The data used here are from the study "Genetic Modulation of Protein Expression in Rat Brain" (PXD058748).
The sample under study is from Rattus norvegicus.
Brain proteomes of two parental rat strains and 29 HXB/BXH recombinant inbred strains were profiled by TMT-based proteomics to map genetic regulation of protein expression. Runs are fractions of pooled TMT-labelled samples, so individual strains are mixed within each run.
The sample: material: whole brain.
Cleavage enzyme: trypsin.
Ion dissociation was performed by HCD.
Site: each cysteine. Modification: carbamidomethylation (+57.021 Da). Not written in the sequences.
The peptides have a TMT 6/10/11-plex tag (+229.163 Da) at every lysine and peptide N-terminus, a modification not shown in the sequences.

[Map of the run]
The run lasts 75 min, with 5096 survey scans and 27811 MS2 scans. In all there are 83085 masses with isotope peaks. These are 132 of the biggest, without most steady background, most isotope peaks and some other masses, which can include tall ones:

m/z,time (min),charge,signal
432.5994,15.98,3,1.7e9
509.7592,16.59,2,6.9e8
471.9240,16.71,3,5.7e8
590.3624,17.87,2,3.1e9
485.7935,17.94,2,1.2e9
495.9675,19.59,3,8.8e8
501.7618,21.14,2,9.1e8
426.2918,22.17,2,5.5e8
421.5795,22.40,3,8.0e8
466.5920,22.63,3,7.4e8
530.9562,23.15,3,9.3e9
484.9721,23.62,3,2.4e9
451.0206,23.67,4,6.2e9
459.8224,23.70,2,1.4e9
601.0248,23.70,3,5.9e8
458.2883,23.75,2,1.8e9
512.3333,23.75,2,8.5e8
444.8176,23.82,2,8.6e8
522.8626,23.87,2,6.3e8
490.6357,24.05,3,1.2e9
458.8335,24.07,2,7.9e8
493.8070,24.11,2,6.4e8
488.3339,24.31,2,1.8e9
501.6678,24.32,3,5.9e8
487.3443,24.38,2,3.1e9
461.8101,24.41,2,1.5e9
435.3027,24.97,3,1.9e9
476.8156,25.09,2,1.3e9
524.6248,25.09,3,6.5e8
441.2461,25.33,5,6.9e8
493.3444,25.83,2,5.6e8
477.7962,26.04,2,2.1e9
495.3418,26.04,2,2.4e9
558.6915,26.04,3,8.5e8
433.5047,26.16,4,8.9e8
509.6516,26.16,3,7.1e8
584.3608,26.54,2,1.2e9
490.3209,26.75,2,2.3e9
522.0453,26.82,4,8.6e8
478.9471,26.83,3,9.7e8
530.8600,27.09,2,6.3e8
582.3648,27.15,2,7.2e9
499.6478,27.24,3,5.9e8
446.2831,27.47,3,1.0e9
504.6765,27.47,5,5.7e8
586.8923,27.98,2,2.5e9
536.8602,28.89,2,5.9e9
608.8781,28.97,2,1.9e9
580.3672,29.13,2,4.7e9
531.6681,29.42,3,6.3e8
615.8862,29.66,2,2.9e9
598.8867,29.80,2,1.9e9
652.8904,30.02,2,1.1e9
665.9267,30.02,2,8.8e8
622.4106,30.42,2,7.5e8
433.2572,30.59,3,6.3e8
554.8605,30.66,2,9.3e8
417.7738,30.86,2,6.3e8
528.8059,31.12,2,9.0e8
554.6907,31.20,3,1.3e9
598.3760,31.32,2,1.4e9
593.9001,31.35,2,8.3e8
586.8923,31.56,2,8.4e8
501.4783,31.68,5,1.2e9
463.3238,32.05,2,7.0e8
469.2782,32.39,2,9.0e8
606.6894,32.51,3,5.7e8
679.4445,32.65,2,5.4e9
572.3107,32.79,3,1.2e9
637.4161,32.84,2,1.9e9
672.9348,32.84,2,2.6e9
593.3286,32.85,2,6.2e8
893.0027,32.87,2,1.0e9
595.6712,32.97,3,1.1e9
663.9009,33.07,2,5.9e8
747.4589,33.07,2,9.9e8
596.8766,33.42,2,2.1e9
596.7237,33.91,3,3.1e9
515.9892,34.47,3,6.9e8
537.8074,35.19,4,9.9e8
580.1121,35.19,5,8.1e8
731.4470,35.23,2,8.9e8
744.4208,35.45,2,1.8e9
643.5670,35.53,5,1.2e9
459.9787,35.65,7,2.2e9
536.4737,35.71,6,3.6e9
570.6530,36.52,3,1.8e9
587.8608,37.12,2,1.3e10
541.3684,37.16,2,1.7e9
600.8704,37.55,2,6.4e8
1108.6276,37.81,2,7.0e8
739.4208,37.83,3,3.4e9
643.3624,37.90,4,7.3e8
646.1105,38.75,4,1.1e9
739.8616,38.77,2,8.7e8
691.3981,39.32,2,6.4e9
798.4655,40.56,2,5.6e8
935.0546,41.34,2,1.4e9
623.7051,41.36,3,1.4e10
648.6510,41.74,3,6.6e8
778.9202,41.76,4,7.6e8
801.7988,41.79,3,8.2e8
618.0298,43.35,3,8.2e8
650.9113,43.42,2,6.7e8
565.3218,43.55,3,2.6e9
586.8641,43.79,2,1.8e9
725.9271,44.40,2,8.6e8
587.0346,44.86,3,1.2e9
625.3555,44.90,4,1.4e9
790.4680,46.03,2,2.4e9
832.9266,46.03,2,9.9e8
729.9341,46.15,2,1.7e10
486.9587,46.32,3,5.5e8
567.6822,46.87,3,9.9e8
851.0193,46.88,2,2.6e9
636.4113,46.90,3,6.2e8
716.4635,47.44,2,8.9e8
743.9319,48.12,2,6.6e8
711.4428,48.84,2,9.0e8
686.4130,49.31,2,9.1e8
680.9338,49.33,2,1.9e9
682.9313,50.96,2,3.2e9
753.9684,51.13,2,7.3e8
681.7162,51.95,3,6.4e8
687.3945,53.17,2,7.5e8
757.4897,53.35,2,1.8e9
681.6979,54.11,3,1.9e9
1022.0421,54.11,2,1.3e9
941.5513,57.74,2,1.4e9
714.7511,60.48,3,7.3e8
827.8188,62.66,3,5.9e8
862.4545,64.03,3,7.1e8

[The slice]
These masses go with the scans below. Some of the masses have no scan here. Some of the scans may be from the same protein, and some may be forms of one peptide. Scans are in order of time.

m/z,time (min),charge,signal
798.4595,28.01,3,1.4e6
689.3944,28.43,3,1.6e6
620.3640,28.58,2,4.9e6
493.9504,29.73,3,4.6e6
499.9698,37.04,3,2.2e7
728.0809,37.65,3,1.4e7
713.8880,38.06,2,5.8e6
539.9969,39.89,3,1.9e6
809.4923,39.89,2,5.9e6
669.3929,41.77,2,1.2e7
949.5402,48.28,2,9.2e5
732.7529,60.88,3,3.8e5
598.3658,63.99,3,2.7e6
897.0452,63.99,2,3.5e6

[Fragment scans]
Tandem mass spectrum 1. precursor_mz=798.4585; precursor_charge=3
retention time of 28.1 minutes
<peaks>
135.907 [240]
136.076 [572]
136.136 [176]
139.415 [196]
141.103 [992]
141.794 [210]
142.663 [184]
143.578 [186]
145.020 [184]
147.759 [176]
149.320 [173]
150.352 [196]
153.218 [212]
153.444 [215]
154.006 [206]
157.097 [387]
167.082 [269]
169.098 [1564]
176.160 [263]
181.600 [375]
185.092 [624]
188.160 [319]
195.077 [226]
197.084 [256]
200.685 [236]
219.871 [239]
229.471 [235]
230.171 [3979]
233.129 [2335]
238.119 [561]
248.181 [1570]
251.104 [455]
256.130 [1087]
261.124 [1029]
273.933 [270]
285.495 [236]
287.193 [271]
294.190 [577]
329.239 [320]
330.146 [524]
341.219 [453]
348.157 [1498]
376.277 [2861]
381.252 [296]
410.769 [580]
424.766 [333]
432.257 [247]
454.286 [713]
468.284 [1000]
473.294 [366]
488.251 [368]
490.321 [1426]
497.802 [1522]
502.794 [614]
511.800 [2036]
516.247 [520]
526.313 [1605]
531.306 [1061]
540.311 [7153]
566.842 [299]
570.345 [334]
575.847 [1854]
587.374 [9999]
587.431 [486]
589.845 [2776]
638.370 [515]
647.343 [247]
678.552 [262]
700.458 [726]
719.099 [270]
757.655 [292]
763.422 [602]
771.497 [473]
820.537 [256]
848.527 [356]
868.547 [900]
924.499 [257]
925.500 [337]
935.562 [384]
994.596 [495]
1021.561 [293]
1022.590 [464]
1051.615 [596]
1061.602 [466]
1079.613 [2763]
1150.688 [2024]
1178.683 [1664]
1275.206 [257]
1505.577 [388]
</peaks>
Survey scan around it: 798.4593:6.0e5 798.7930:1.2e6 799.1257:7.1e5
Identified fragments: 376.277 is y1, 490.321 is y2, 587.374 is y3, 294.190 is y3 2+, 700.458 is y4, 771.497 is y5, 868.547 is y6, 587.431 is b1, 381.252 is b3 2+, 848.527 is b4, 424.766 is b4 2+, 935.562 is b5, 468.284 is b5 2+, 1022.590 is b6, 511.800 is b6 2+, 1079.613 is b7, 540.311 is b7 2+, 1178.683 is b8, 589.845 is b8 2+, 638.370 is b9 2+, 763.422 is b11 2+, 473.294 is y2-NH3, 570.345 is y3-NH3, 502.794 is b6-H2O 2+, 1061.602 is b7-H2O, 531.306 is b7-H2O 2+, 820.537 is a4, 994.596 is a6, 1051.615 is a7, 1150.688 is a8, 141.103 is PA-CO internal, 157.097 is GV internal, 167.082 is SP-H2O internal, 169.098 is PA internal, 185.092 is SP internal, 233.129 is PY-CO internal, 238.119 is SPA-H2O internal, 251.104 is YS internal, 256.130 is SPA internal, 261.124 is PY internal, 330.146 is PYS-H2O internal, 348.157 is PYS internal, 516.247 is PYSPA internal, 136.076 is imm Y, 230.171 is intact tag
Leading candidate: KSSSSSGVPYSPAIPNK
Estimated probability: 99%
Also possible: -
From: Exocyst complex component 7 (Exoc7, O54922)

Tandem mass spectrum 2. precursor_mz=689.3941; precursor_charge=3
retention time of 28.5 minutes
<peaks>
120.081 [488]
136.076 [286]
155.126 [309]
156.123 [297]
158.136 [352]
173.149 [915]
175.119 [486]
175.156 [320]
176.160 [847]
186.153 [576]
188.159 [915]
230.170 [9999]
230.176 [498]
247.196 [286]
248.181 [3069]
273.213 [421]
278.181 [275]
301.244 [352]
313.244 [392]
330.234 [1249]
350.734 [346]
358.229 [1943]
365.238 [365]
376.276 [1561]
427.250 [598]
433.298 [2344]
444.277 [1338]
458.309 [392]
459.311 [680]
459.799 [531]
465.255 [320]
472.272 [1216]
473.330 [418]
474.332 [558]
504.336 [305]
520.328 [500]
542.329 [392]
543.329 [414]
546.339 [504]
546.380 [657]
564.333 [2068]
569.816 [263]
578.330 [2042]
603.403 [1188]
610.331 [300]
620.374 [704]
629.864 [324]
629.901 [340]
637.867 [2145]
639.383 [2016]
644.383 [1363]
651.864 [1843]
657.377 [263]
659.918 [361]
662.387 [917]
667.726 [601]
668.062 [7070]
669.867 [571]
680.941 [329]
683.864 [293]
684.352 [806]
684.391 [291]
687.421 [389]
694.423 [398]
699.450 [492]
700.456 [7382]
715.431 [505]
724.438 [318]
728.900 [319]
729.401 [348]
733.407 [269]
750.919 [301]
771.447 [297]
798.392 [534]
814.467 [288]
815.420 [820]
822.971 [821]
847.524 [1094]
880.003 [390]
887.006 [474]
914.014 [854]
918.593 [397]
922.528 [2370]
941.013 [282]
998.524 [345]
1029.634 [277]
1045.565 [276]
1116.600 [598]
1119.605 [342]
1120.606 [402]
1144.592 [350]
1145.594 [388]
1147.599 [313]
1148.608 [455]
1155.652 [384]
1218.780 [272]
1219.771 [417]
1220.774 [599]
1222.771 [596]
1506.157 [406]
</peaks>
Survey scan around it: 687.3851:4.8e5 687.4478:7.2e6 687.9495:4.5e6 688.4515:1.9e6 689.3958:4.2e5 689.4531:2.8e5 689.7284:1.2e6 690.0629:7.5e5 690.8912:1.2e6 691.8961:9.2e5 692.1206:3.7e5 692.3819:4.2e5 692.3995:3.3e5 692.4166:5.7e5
Identified fragments: 376.276 is y1, 433.298 is y2, 546.380 is y3, 603.403 is y4, 700.456 is y5, 350.734 is y5 2+, 847.524 is y6, 659.918 is y8 2+, 724.438 is y9 2+, 358.229 is b1, 472.272 is b2, 610.331 is b6 2+, 683.864 is b7 2+, 715.431 is y9-H2O 2+, 684.352 is b4-CH4SO, 798.392 is b5-CH4SO, 1155.652 is b6-CH4SO, 330.234 is a1, 444.277 is a2, 668.062 is precursor-CH4SO 3+, 120.081 is imm F, 230.170 is intact tag
Leading candidate: QNM(ox)ENKFPGLGK
Estimated probability: 99%
Also possible: -
From: inositol-1,4-bisphosphate 1-phosphatase (Inpp1, A0ABK0LV86)

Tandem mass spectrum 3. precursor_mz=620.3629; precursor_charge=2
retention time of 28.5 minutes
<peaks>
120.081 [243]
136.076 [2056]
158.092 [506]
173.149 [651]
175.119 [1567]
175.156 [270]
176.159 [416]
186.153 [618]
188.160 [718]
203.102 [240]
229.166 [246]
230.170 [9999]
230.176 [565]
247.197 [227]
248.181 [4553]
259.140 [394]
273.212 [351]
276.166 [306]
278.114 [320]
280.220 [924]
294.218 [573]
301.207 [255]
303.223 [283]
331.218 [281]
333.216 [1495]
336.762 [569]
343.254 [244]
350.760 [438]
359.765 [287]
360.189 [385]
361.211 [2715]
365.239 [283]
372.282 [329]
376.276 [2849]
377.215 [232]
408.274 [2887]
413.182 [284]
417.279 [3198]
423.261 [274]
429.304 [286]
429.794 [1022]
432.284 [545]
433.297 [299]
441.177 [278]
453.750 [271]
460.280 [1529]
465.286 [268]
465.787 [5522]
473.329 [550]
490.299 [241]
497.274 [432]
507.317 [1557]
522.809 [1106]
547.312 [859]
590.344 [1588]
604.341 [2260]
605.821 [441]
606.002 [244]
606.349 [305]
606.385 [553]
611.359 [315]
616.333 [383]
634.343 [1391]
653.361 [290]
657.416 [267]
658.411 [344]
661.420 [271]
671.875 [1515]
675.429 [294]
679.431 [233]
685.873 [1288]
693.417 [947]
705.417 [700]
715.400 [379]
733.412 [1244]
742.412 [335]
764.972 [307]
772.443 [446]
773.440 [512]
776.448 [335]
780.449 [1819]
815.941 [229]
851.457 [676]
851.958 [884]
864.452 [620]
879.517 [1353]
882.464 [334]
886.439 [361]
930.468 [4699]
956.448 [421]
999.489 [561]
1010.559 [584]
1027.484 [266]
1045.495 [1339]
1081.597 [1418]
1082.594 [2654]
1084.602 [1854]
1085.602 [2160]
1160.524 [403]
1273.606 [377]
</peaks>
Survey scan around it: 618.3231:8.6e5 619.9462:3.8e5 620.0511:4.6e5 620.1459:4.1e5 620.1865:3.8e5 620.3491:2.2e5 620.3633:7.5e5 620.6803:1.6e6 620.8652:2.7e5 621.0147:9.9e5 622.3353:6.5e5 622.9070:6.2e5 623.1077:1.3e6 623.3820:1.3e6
Identified fragments: 376.276 is y1, 507.317 is y2, 606.385 is y3, 693.417 is y4, 780.449 is y5, 879.517 is y6, 361.211 is b1, 460.280 is b2, 547.312 is b3, 634.343 is b4, 733.412 is b5, 864.452 is b6, 616.333 is b4-H2O, 715.400 is b5-H2O, 333.216 is a1, 432.284 is a2, 606.349 is a4, 705.417 is a5, 611.359 is precursor-H2O 2+, 230.170 is intact tag
Leading candidate: MVSSVMK
Estimated probability: 99%
Also possible: -
From: Hippocalcin-like protein 1 (Hpcal1, P62749) (or a close relative)

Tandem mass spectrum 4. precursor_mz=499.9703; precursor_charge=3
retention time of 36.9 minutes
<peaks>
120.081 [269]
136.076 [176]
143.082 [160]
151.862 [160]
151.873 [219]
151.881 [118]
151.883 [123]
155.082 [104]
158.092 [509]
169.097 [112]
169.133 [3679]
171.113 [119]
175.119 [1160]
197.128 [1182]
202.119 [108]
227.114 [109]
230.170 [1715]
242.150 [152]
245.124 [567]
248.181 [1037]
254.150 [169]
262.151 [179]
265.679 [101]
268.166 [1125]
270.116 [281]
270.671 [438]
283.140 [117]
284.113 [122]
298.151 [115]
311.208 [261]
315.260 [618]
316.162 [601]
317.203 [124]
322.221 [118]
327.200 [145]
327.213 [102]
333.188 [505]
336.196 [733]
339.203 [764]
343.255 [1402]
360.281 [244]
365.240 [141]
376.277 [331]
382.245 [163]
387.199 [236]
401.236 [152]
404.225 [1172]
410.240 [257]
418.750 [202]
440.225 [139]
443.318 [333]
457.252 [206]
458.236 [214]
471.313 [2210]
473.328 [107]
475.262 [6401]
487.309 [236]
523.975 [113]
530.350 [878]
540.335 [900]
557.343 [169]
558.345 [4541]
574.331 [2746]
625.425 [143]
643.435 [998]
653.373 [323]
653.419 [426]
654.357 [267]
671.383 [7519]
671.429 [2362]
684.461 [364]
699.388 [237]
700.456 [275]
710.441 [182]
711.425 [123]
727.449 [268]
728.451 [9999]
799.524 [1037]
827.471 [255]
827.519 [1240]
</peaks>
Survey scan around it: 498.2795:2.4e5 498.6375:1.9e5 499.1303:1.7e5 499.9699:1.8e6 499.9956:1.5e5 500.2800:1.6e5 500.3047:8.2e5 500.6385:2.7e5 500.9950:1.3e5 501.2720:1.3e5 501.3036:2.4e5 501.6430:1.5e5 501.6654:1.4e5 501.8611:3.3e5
Identified fragments: 175.119 is y1, 262.151 is y2, 333.188 is y3, 404.225 is y4, 475.262 is y5, 574.331 is y6, 671.383 is y7, 336.196 is y7 2+, 827.471 is y9, 343.255 is b1, 471.313 is b2, 558.345 is b3, 671.429 is b4, 728.451 is b5, 827.519 is b6, 158.092 is y1-NH3, 245.124 is y2-NH3, 316.162 is y3-NH3, 387.199 is y4-NH3, 457.252 is y5-H2O, 458.236 is y5-NH3, 653.373 is y7-H2O, 654.357 is y7-NH3, 540.335 is b3-H2O, 653.419 is b4-H2O, 710.441 is b5-H2O, 711.425 is b5-NH3, 315.260 is a1, 443.318 is a2, 530.350 is a3, 643.435 is a4, 700.456 is a5, 799.524 is a6, 143.082 is AA internal, 169.133 is VP-CO internal, 171.113 is LG internal, 197.128 is VP internal, 242.150 is VAA internal, 254.150 is GVP internal, 268.166 is PVA internal, 339.203 is PVAA internal, 410.240 is PVAAA internal, 230.170 is intact tag
Leading candidate: LQSLGVPVAAASR
Estimated probability: 99%
Also possible: -
From: Magnesium-dependent phosphatase 1 (Mdp1, D4A4U3)

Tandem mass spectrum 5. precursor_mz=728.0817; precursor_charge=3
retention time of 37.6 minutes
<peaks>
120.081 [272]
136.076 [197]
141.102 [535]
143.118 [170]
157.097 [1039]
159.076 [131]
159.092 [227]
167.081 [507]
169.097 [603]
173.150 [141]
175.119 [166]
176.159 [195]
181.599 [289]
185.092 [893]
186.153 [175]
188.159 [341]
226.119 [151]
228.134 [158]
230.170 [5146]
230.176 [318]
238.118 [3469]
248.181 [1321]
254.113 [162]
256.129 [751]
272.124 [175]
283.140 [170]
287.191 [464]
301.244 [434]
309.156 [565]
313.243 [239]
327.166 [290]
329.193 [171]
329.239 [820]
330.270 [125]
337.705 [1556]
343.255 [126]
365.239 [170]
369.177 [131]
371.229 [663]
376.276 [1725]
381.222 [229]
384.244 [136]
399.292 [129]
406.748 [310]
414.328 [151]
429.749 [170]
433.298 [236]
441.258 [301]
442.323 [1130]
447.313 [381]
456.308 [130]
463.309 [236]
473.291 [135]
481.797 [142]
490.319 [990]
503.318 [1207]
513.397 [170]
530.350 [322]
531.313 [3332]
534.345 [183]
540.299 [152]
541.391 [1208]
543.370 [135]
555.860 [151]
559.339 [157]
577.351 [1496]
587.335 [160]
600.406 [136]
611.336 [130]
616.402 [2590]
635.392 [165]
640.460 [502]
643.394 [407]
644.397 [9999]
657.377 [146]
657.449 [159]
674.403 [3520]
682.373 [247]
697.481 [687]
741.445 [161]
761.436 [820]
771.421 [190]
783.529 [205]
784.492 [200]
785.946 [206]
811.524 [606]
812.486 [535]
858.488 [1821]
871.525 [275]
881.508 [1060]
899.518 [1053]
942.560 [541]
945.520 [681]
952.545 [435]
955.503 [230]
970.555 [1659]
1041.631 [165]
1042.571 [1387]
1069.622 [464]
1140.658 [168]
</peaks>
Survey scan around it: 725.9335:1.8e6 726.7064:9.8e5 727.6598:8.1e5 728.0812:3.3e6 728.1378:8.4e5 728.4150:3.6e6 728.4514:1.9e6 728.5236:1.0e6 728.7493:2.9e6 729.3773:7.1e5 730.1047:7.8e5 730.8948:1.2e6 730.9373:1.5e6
Identified fragments: 376.276 is y1, 490.319 is y2, 577.351 is y3, 674.403 is y4, 337.705 is y4 2+, 761.436 is y5, 381.222 is y5 2+, 858.488 is y6, 429.749 is y6 2+, 945.520 is y7, 1042.571 is y8, 287.191 is b1, 384.244 is b2, 531.313 is b3, 644.397 is b4, 741.445 is b5, 812.486 is b6, 899.518 is b7, 970.555 is b8, 1069.622 is b9, 1140.658 is b10, 473.291 is y2-NH3, 559.339 is y3-H2O, 657.377 is y4-NH3, 329.193 is y4-NH3 2+, 881.508 is b7-H2O, 952.545 is b8-H2O, 503.318 is a3, 616.402 is a4, 784.492 is a6, 871.525 is a7, 942.560 is a8, 1041.631 is a9, 141.102 is PA-CO internal, 157.097 is PS-CO internal, 159.076 is AS internal, 167.081 is PS-H2O internal, 169.097 is PA internal, 185.092 is PS internal, 238.118 is PAS-H2O internal, 254.113 is SPS-H2O internal, 256.129 is PAS internal, 272.124 is SPS internal, 327.166 is PASA internal, 369.177 is PSPS internal, 120.081 is imm F, 230.170 is intact tag
Leading candidate: GPFLPASAVAPSPSPSNK
Estimated probability: 99%
Also possible: -
From: FAST kinase domain-containing protein 4 (Tbrg4, Q5M9G9)

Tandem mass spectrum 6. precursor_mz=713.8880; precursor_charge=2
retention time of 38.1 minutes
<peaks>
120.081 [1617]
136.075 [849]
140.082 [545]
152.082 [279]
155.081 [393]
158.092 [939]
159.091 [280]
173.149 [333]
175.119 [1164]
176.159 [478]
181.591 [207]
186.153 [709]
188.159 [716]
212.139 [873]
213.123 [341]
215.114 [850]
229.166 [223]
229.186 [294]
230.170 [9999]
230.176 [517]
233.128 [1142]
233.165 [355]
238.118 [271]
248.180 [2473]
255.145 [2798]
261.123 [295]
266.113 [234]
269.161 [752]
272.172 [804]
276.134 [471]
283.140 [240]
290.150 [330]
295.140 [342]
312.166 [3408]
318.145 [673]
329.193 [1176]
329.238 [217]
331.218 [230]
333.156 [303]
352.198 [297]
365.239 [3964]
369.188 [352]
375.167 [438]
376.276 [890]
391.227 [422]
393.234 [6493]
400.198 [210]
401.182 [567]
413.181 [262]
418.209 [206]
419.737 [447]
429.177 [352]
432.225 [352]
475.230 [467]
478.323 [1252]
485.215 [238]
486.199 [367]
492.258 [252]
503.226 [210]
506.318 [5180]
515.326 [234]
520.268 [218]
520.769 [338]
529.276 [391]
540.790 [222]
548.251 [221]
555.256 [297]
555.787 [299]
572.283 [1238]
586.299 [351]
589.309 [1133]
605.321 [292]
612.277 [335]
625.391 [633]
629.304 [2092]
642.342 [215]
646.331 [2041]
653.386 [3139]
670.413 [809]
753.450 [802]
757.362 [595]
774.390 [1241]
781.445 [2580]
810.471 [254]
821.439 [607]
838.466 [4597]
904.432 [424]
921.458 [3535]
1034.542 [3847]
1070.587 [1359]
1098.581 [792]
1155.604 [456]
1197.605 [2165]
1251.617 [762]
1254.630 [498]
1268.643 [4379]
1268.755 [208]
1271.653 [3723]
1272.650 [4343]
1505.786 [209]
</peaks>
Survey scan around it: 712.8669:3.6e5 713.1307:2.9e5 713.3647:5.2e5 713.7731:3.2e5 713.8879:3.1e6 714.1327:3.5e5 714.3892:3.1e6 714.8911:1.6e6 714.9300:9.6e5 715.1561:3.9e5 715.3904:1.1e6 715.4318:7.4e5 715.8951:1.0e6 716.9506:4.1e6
Identified fragments: 175.119 is y1, 272.172 is y2, 329.193 is y3, 492.258 is y4, 589.309 is y5, 646.331 is y6, 774.390 is y7, 921.458 is y8, 1034.542 is y9, 393.234 is b1, 506.318 is b2, 653.386 is b3, 781.445 is b4, 838.466 is b5, 1098.581 is b7, 1155.604 is b8, 158.092 is y1-NH3, 255.145 is y2-NH3, 312.166 is y3-NH3, 475.230 is y4-NH3, 572.283 is y5-NH3, 629.304 is y6-NH3, 757.362 is y7-NH3, 904.432 is y8-NH3, 821.439 is b5-NH3, 365.239 is a1, 478.323 is a2, 625.391 is a3, 753.450 is a4, 810.471 is a5, 1070.587 is a7, 155.081 is GP internal, 233.128 is PY-CO internal, 261.123 is PY internal, 276.134 is FQ internal, 283.140 is QGP internal, 318.145 is GPY internal, 333.156 is FQG internal, 375.167 is GPYG internal, 120.081 is imm F, 136.075 is imm Y, 230.170 is intact tag
Leading candidate: YIFQGPYGPR
Estimated probability: 99%
Also possible: -
From: Huntingtin-associated protein 1 (Hap1, P54256)

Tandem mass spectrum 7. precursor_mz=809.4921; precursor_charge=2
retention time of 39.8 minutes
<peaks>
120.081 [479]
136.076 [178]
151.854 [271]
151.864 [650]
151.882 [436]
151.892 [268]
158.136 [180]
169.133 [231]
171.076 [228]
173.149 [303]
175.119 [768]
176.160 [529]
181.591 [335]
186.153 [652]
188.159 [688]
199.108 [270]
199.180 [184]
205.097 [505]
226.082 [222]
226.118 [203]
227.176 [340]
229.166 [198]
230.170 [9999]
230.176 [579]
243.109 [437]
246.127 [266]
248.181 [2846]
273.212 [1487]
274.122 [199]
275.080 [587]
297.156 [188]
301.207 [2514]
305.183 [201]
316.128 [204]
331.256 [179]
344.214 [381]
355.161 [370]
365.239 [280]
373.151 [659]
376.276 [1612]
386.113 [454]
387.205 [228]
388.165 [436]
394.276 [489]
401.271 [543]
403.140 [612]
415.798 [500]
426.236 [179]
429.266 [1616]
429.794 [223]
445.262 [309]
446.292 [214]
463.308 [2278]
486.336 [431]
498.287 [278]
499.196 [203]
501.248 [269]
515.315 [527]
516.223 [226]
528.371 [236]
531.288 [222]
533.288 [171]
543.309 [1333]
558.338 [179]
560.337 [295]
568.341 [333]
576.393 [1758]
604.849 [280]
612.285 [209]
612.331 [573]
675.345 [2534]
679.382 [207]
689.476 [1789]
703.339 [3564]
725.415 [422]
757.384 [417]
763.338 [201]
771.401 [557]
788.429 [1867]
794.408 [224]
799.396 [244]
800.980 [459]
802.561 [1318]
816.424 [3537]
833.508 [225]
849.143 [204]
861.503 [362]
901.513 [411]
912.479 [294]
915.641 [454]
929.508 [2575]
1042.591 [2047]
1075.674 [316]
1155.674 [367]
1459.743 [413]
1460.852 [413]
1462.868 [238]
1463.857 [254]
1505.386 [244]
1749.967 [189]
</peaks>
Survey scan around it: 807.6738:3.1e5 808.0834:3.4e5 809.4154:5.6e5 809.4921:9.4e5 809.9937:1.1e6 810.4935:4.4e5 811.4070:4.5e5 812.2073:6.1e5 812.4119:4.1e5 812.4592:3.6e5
Identified fragments: 376.276 is y1, 463.308 is y2, 576.393 is y3, 689.476 is y4, 802.561 is y5, 915.641 is y6, 1075.674 is y7, 301.207 is b1, 429.266 is b2, 543.309 is b3, 703.339 is b4, 816.424 is b5, 929.508 is b6, 1042.591 is b7, 1155.674 is b8, 799.396 is b5-NH3, 912.479 is b6-NH3, 273.212 is a1, 401.271 is a2, 515.315 is a3, 675.345 is a4, 788.429 is a5, 901.513 is a6, 800.980 is precursor-NH3 2+, 199.180 is II-CO internal, 227.176 is II internal, 243.109 is QN internal, 246.127 is CI-CO internal, 274.122 is CI internal, 275.080 is NC internal, 387.205 is CII internal, 388.165 is NCI internal, 403.140 is QNC internal, 501.248 is NCII internal, 516.223 is QNCI internal, 230.170 is intact tag
Leading candidate: AQNCIILLSK
Estimated probability: 99%
Also possible: -
From: Dishevelled associated activator of morphogenesis 2 (Daam2, A0A0G2K988)

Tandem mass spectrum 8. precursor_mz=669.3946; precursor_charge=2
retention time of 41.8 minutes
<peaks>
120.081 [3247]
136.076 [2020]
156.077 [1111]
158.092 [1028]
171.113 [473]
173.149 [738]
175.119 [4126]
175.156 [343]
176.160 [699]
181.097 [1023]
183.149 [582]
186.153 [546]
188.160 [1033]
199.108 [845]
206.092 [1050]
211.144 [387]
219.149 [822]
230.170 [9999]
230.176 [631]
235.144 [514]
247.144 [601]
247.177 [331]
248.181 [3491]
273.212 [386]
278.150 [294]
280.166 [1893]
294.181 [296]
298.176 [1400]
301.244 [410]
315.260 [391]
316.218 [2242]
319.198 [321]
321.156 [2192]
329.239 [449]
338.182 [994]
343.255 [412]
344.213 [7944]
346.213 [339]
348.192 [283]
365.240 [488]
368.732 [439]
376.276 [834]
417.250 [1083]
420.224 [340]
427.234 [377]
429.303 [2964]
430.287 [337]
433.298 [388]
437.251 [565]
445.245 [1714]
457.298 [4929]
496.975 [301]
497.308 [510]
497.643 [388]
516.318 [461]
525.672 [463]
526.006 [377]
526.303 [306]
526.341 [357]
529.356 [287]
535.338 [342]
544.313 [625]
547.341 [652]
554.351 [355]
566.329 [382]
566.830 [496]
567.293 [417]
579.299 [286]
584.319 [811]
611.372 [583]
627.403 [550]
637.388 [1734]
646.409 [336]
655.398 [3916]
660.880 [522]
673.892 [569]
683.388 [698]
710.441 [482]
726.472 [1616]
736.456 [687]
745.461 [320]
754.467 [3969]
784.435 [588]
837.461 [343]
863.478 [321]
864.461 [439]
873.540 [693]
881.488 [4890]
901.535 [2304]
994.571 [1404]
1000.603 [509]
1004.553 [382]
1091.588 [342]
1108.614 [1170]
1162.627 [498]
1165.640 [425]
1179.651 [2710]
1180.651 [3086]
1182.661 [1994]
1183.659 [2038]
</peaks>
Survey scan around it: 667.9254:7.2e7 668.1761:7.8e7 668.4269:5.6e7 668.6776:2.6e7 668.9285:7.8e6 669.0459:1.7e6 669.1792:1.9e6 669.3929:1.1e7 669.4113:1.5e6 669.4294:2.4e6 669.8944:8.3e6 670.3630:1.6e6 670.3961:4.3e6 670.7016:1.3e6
Identified fragments: 175.119 is y1, 338.182 is y2, 437.251 is y3, 584.319 is y4, 683.388 is y5, 784.435 is y6, 881.488 is y7, 994.571 is y8, 344.213 is b1, 457.298 is b2, 554.351 is b3, 655.398 is b4, 754.467 is b5, 901.535 is b6, 1000.603 is b7, 158.092 is y1-NH3, 321.156 is y2-NH3, 420.224 is y3-NH3, 567.293 is y4-NH3, 863.478 is y7-H2O, 864.461 is y7-NH3, 637.388 is b4-H2O, 736.456 is b5-H2O, 316.218 is a1, 429.303 is a2, 627.403 is a4, 726.472 is a5, 873.540 is a6, 660.880 is precursor-NH3 2+, 171.113 is PT-CO internal, 181.097 is PT-H2O internal, 183.149 is LP-CO internal, 199.108 is PT internal, 211.144 is LP internal, 219.149 is VF-CO internal, 247.144 is VF internal, 280.166 is PTV-H2O internal, 298.176 is PTV internal, 346.213 is VFV internal, 348.192 is TVF internal, 445.245 is PTVF internal, 544.313 is PTVFV internal, 120.081 is imm F, 136.076 is imm Y, 230.170 is intact tag
Leading candidate: NLPTVFVYR
Estimated probability: 99%
Also possible: -
From: Phosducin-like protein 3 (Pdcl3, Q4KLJ8)

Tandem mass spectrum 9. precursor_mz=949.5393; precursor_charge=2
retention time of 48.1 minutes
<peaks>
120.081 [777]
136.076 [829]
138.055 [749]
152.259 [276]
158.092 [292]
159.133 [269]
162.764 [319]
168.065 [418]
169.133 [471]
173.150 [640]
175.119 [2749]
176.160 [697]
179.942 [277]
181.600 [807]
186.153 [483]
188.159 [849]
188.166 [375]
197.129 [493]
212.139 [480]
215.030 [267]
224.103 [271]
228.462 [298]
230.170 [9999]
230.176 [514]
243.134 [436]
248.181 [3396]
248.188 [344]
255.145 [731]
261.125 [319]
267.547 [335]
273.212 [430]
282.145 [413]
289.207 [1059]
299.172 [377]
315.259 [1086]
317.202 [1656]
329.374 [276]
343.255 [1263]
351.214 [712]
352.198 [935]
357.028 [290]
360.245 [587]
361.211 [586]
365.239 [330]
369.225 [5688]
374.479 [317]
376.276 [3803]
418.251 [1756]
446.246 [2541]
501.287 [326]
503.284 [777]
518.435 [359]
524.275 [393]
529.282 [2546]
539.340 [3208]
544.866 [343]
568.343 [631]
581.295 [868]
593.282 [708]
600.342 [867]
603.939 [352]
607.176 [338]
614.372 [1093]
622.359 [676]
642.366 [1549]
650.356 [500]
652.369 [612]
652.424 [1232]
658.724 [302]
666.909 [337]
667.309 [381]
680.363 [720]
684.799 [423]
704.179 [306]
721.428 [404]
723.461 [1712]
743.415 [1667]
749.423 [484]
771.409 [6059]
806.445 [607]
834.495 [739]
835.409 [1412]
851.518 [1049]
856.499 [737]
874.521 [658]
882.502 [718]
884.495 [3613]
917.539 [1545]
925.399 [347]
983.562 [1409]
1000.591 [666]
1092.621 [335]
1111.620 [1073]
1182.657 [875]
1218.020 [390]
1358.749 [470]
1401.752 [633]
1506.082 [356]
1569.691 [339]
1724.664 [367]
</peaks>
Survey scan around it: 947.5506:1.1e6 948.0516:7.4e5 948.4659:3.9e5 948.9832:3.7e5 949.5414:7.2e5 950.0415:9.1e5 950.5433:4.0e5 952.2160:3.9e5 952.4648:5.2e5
Identified fragments: 376.276 is y1, 539.340 is y2, 652.424 is y3, 723.461 is y4, 851.518 is y5, 317.202 is b1, 446.246 is b2, 593.282 is b3, 835.409 is b5, 834.495 is y5-NH3, 529.282 is b3-CH4SO, 642.366 is b4-CH4SO, 771.409 is b5-CH4SO, 884.495 is b6-CH4SO, 983.562 is b7-CH4SO, 1111.620 is b8-CH4SO, 1182.657 is b9-CH4SO, 289.207 is a1, 418.251 is a2, 917.539 is precursor-CH4SO 2+, 299.172 is VQA internal, 136.076 is imm Y, 230.170 is intact tag
Leading candidate: SEM(ox)LEIVQAIYK
Estimated probability: 99%
Also possible: -
From: Hippocalcin-like protein 1 (Hpcal1, P62749)

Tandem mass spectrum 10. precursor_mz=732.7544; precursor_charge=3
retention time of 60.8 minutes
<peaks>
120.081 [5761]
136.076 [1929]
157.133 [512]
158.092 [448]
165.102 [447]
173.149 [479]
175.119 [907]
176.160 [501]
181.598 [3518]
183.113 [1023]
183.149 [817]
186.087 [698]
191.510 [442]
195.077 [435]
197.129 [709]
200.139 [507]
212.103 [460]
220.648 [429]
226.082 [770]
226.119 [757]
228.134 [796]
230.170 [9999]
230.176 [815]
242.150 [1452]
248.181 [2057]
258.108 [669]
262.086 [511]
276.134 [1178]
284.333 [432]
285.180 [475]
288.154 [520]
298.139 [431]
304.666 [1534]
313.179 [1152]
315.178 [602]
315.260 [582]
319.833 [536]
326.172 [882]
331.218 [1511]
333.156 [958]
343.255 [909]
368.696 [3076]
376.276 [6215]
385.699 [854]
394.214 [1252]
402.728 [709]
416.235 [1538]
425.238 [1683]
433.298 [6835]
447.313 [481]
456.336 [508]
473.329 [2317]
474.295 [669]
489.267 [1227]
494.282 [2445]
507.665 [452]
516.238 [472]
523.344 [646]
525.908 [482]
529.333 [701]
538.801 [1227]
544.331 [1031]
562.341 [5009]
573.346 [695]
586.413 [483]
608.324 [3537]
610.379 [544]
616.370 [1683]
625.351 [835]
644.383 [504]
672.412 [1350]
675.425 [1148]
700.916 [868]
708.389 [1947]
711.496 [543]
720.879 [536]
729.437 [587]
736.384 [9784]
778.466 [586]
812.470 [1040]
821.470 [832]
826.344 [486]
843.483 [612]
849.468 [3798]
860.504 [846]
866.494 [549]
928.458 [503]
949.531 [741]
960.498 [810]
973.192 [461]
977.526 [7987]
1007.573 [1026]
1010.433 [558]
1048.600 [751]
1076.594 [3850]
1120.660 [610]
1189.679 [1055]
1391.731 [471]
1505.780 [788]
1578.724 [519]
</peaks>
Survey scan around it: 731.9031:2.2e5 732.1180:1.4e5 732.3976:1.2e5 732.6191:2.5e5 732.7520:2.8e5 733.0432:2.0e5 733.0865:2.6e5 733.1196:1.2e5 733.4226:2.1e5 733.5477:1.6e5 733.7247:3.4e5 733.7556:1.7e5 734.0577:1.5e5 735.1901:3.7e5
Identified fragments: 376.276 is y1, 433.298 is y2, 562.341 is y3, 675.425 is y4, 860.504 is y6, 1007.573 is y7, 1120.660 is y8, 331.218 is b1, 494.282 is b2, 608.324 is b3, 736.384 is b4, 849.468 is b5, 977.526 is b6, 1076.594 is b7, 1189.679 is b8, 544.331 is y3-H2O, 843.483 is y6-NH3, 960.498 is b6-NH3, 708.389 is a4, 821.470 is a5, 949.531 is a6, 1048.600 is a7, 158.092 is QG-CO internal, 186.087 is QG internal, 200.139 is QV-CO internal, 228.134 is QV internal, 242.150 is QL internal, 276.134 is FQ internal, 333.156 is FQG internal, 120.081 is imm F, 136.076 is imm Y, 230.170 is intact tag
Leading candidate: TYNQLQVIFQGIEGK
Estimated probability: 99%
Also possible: -
From: Splicing factor Cactin (Cactin, B2GUU0)

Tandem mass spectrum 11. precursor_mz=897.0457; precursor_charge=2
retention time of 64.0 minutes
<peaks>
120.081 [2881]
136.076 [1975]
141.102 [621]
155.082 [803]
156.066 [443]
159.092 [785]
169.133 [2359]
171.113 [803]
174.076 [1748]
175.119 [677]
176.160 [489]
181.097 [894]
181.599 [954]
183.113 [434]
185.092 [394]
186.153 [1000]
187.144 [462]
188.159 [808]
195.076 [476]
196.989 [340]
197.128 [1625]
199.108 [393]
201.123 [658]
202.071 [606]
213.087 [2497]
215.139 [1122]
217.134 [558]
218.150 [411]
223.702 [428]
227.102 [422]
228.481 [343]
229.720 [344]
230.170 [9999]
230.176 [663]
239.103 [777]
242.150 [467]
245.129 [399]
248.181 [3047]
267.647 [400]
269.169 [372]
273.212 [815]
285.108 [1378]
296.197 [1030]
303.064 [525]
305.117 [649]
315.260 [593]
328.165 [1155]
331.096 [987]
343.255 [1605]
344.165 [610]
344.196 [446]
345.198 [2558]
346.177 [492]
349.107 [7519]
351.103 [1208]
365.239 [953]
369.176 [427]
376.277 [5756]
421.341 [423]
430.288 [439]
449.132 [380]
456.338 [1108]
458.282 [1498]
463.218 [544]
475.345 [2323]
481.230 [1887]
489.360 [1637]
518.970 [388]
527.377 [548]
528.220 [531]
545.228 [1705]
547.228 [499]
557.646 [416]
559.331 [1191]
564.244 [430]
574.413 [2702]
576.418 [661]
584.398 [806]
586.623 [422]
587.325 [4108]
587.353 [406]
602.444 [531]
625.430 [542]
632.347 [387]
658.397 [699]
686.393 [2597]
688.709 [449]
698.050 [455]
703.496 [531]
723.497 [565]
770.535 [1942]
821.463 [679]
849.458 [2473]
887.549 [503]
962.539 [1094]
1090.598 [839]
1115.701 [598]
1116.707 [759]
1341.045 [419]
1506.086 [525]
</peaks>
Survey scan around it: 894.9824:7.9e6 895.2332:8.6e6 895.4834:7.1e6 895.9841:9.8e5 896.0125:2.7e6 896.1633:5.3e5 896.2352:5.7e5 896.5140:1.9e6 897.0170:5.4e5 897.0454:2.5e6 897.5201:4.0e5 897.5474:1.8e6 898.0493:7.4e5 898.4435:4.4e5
Identified fragments: 376.277 is y1, 489.360 is y2, 602.444 is y3, 703.496 is y4, 345.198 is b1, 458.282 is b2, 587.325 is b3, 686.393 is b4, 849.458 is b5, 962.539 is b6, 1090.598 is b7, 430.288 is a2, 559.331 is a3, 658.397 is a4, 821.463 is a5, 136.076 is imm Y, 230.170 is intact tag
Leading candidate: DLEVYLQTLLK
Estimated probability: 99%
Also possible: -
From: Nischarin (Nisch, Q4G017)

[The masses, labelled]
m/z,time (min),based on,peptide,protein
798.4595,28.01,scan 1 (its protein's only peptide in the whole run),KSSSSSGVPYSPAIPNK,Exoc7 (rests on one peptide)
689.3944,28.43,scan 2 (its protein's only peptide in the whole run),QNM(ox)ENKFPGLGK,Inpp1 (rests on one peptide)
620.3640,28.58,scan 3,MVSSVMK,Hpcal1 (or a close relative)
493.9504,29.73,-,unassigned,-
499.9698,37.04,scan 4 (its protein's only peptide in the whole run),LQSLGVPVAAASR,Mdp1 (rests on one peptide)
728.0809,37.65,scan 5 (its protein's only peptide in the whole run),GPFLPASAVAPSPSPSNK,Tbrg4 (rests on one peptide)
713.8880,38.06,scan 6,YIFQGPYGPR,Hap1
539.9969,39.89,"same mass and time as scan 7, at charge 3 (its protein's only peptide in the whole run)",AQNCIILLSK,Daam2 (rests on one peptide)
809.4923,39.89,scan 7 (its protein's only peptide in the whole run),AQNCIILLSK,Daam2 (rests on one peptide)
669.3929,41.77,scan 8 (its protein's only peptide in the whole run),NLPTVFVYR,Pdcl3 (rests on one peptide)
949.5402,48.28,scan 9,SEM(ox)LEIVQAIYK,Hpcal1
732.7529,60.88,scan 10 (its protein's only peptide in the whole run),TYNQLQVIFQGIEGK,Cactin (rests on one peptide)
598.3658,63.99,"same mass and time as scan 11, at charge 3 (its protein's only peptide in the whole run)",DLEVYLQTLLK,Nisch (rests on one peptide)
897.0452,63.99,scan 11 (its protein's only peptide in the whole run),DLEVYLQTLLK,Nisch (rests on one peptide)

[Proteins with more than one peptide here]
- Scans 3 and 9: 2 peptides of Hippocalcin-like protein 1 (Hpcal1, P62749). These scans cover residues 119-137 of its 193 residues. 1 of the peptides could also come from a close relative.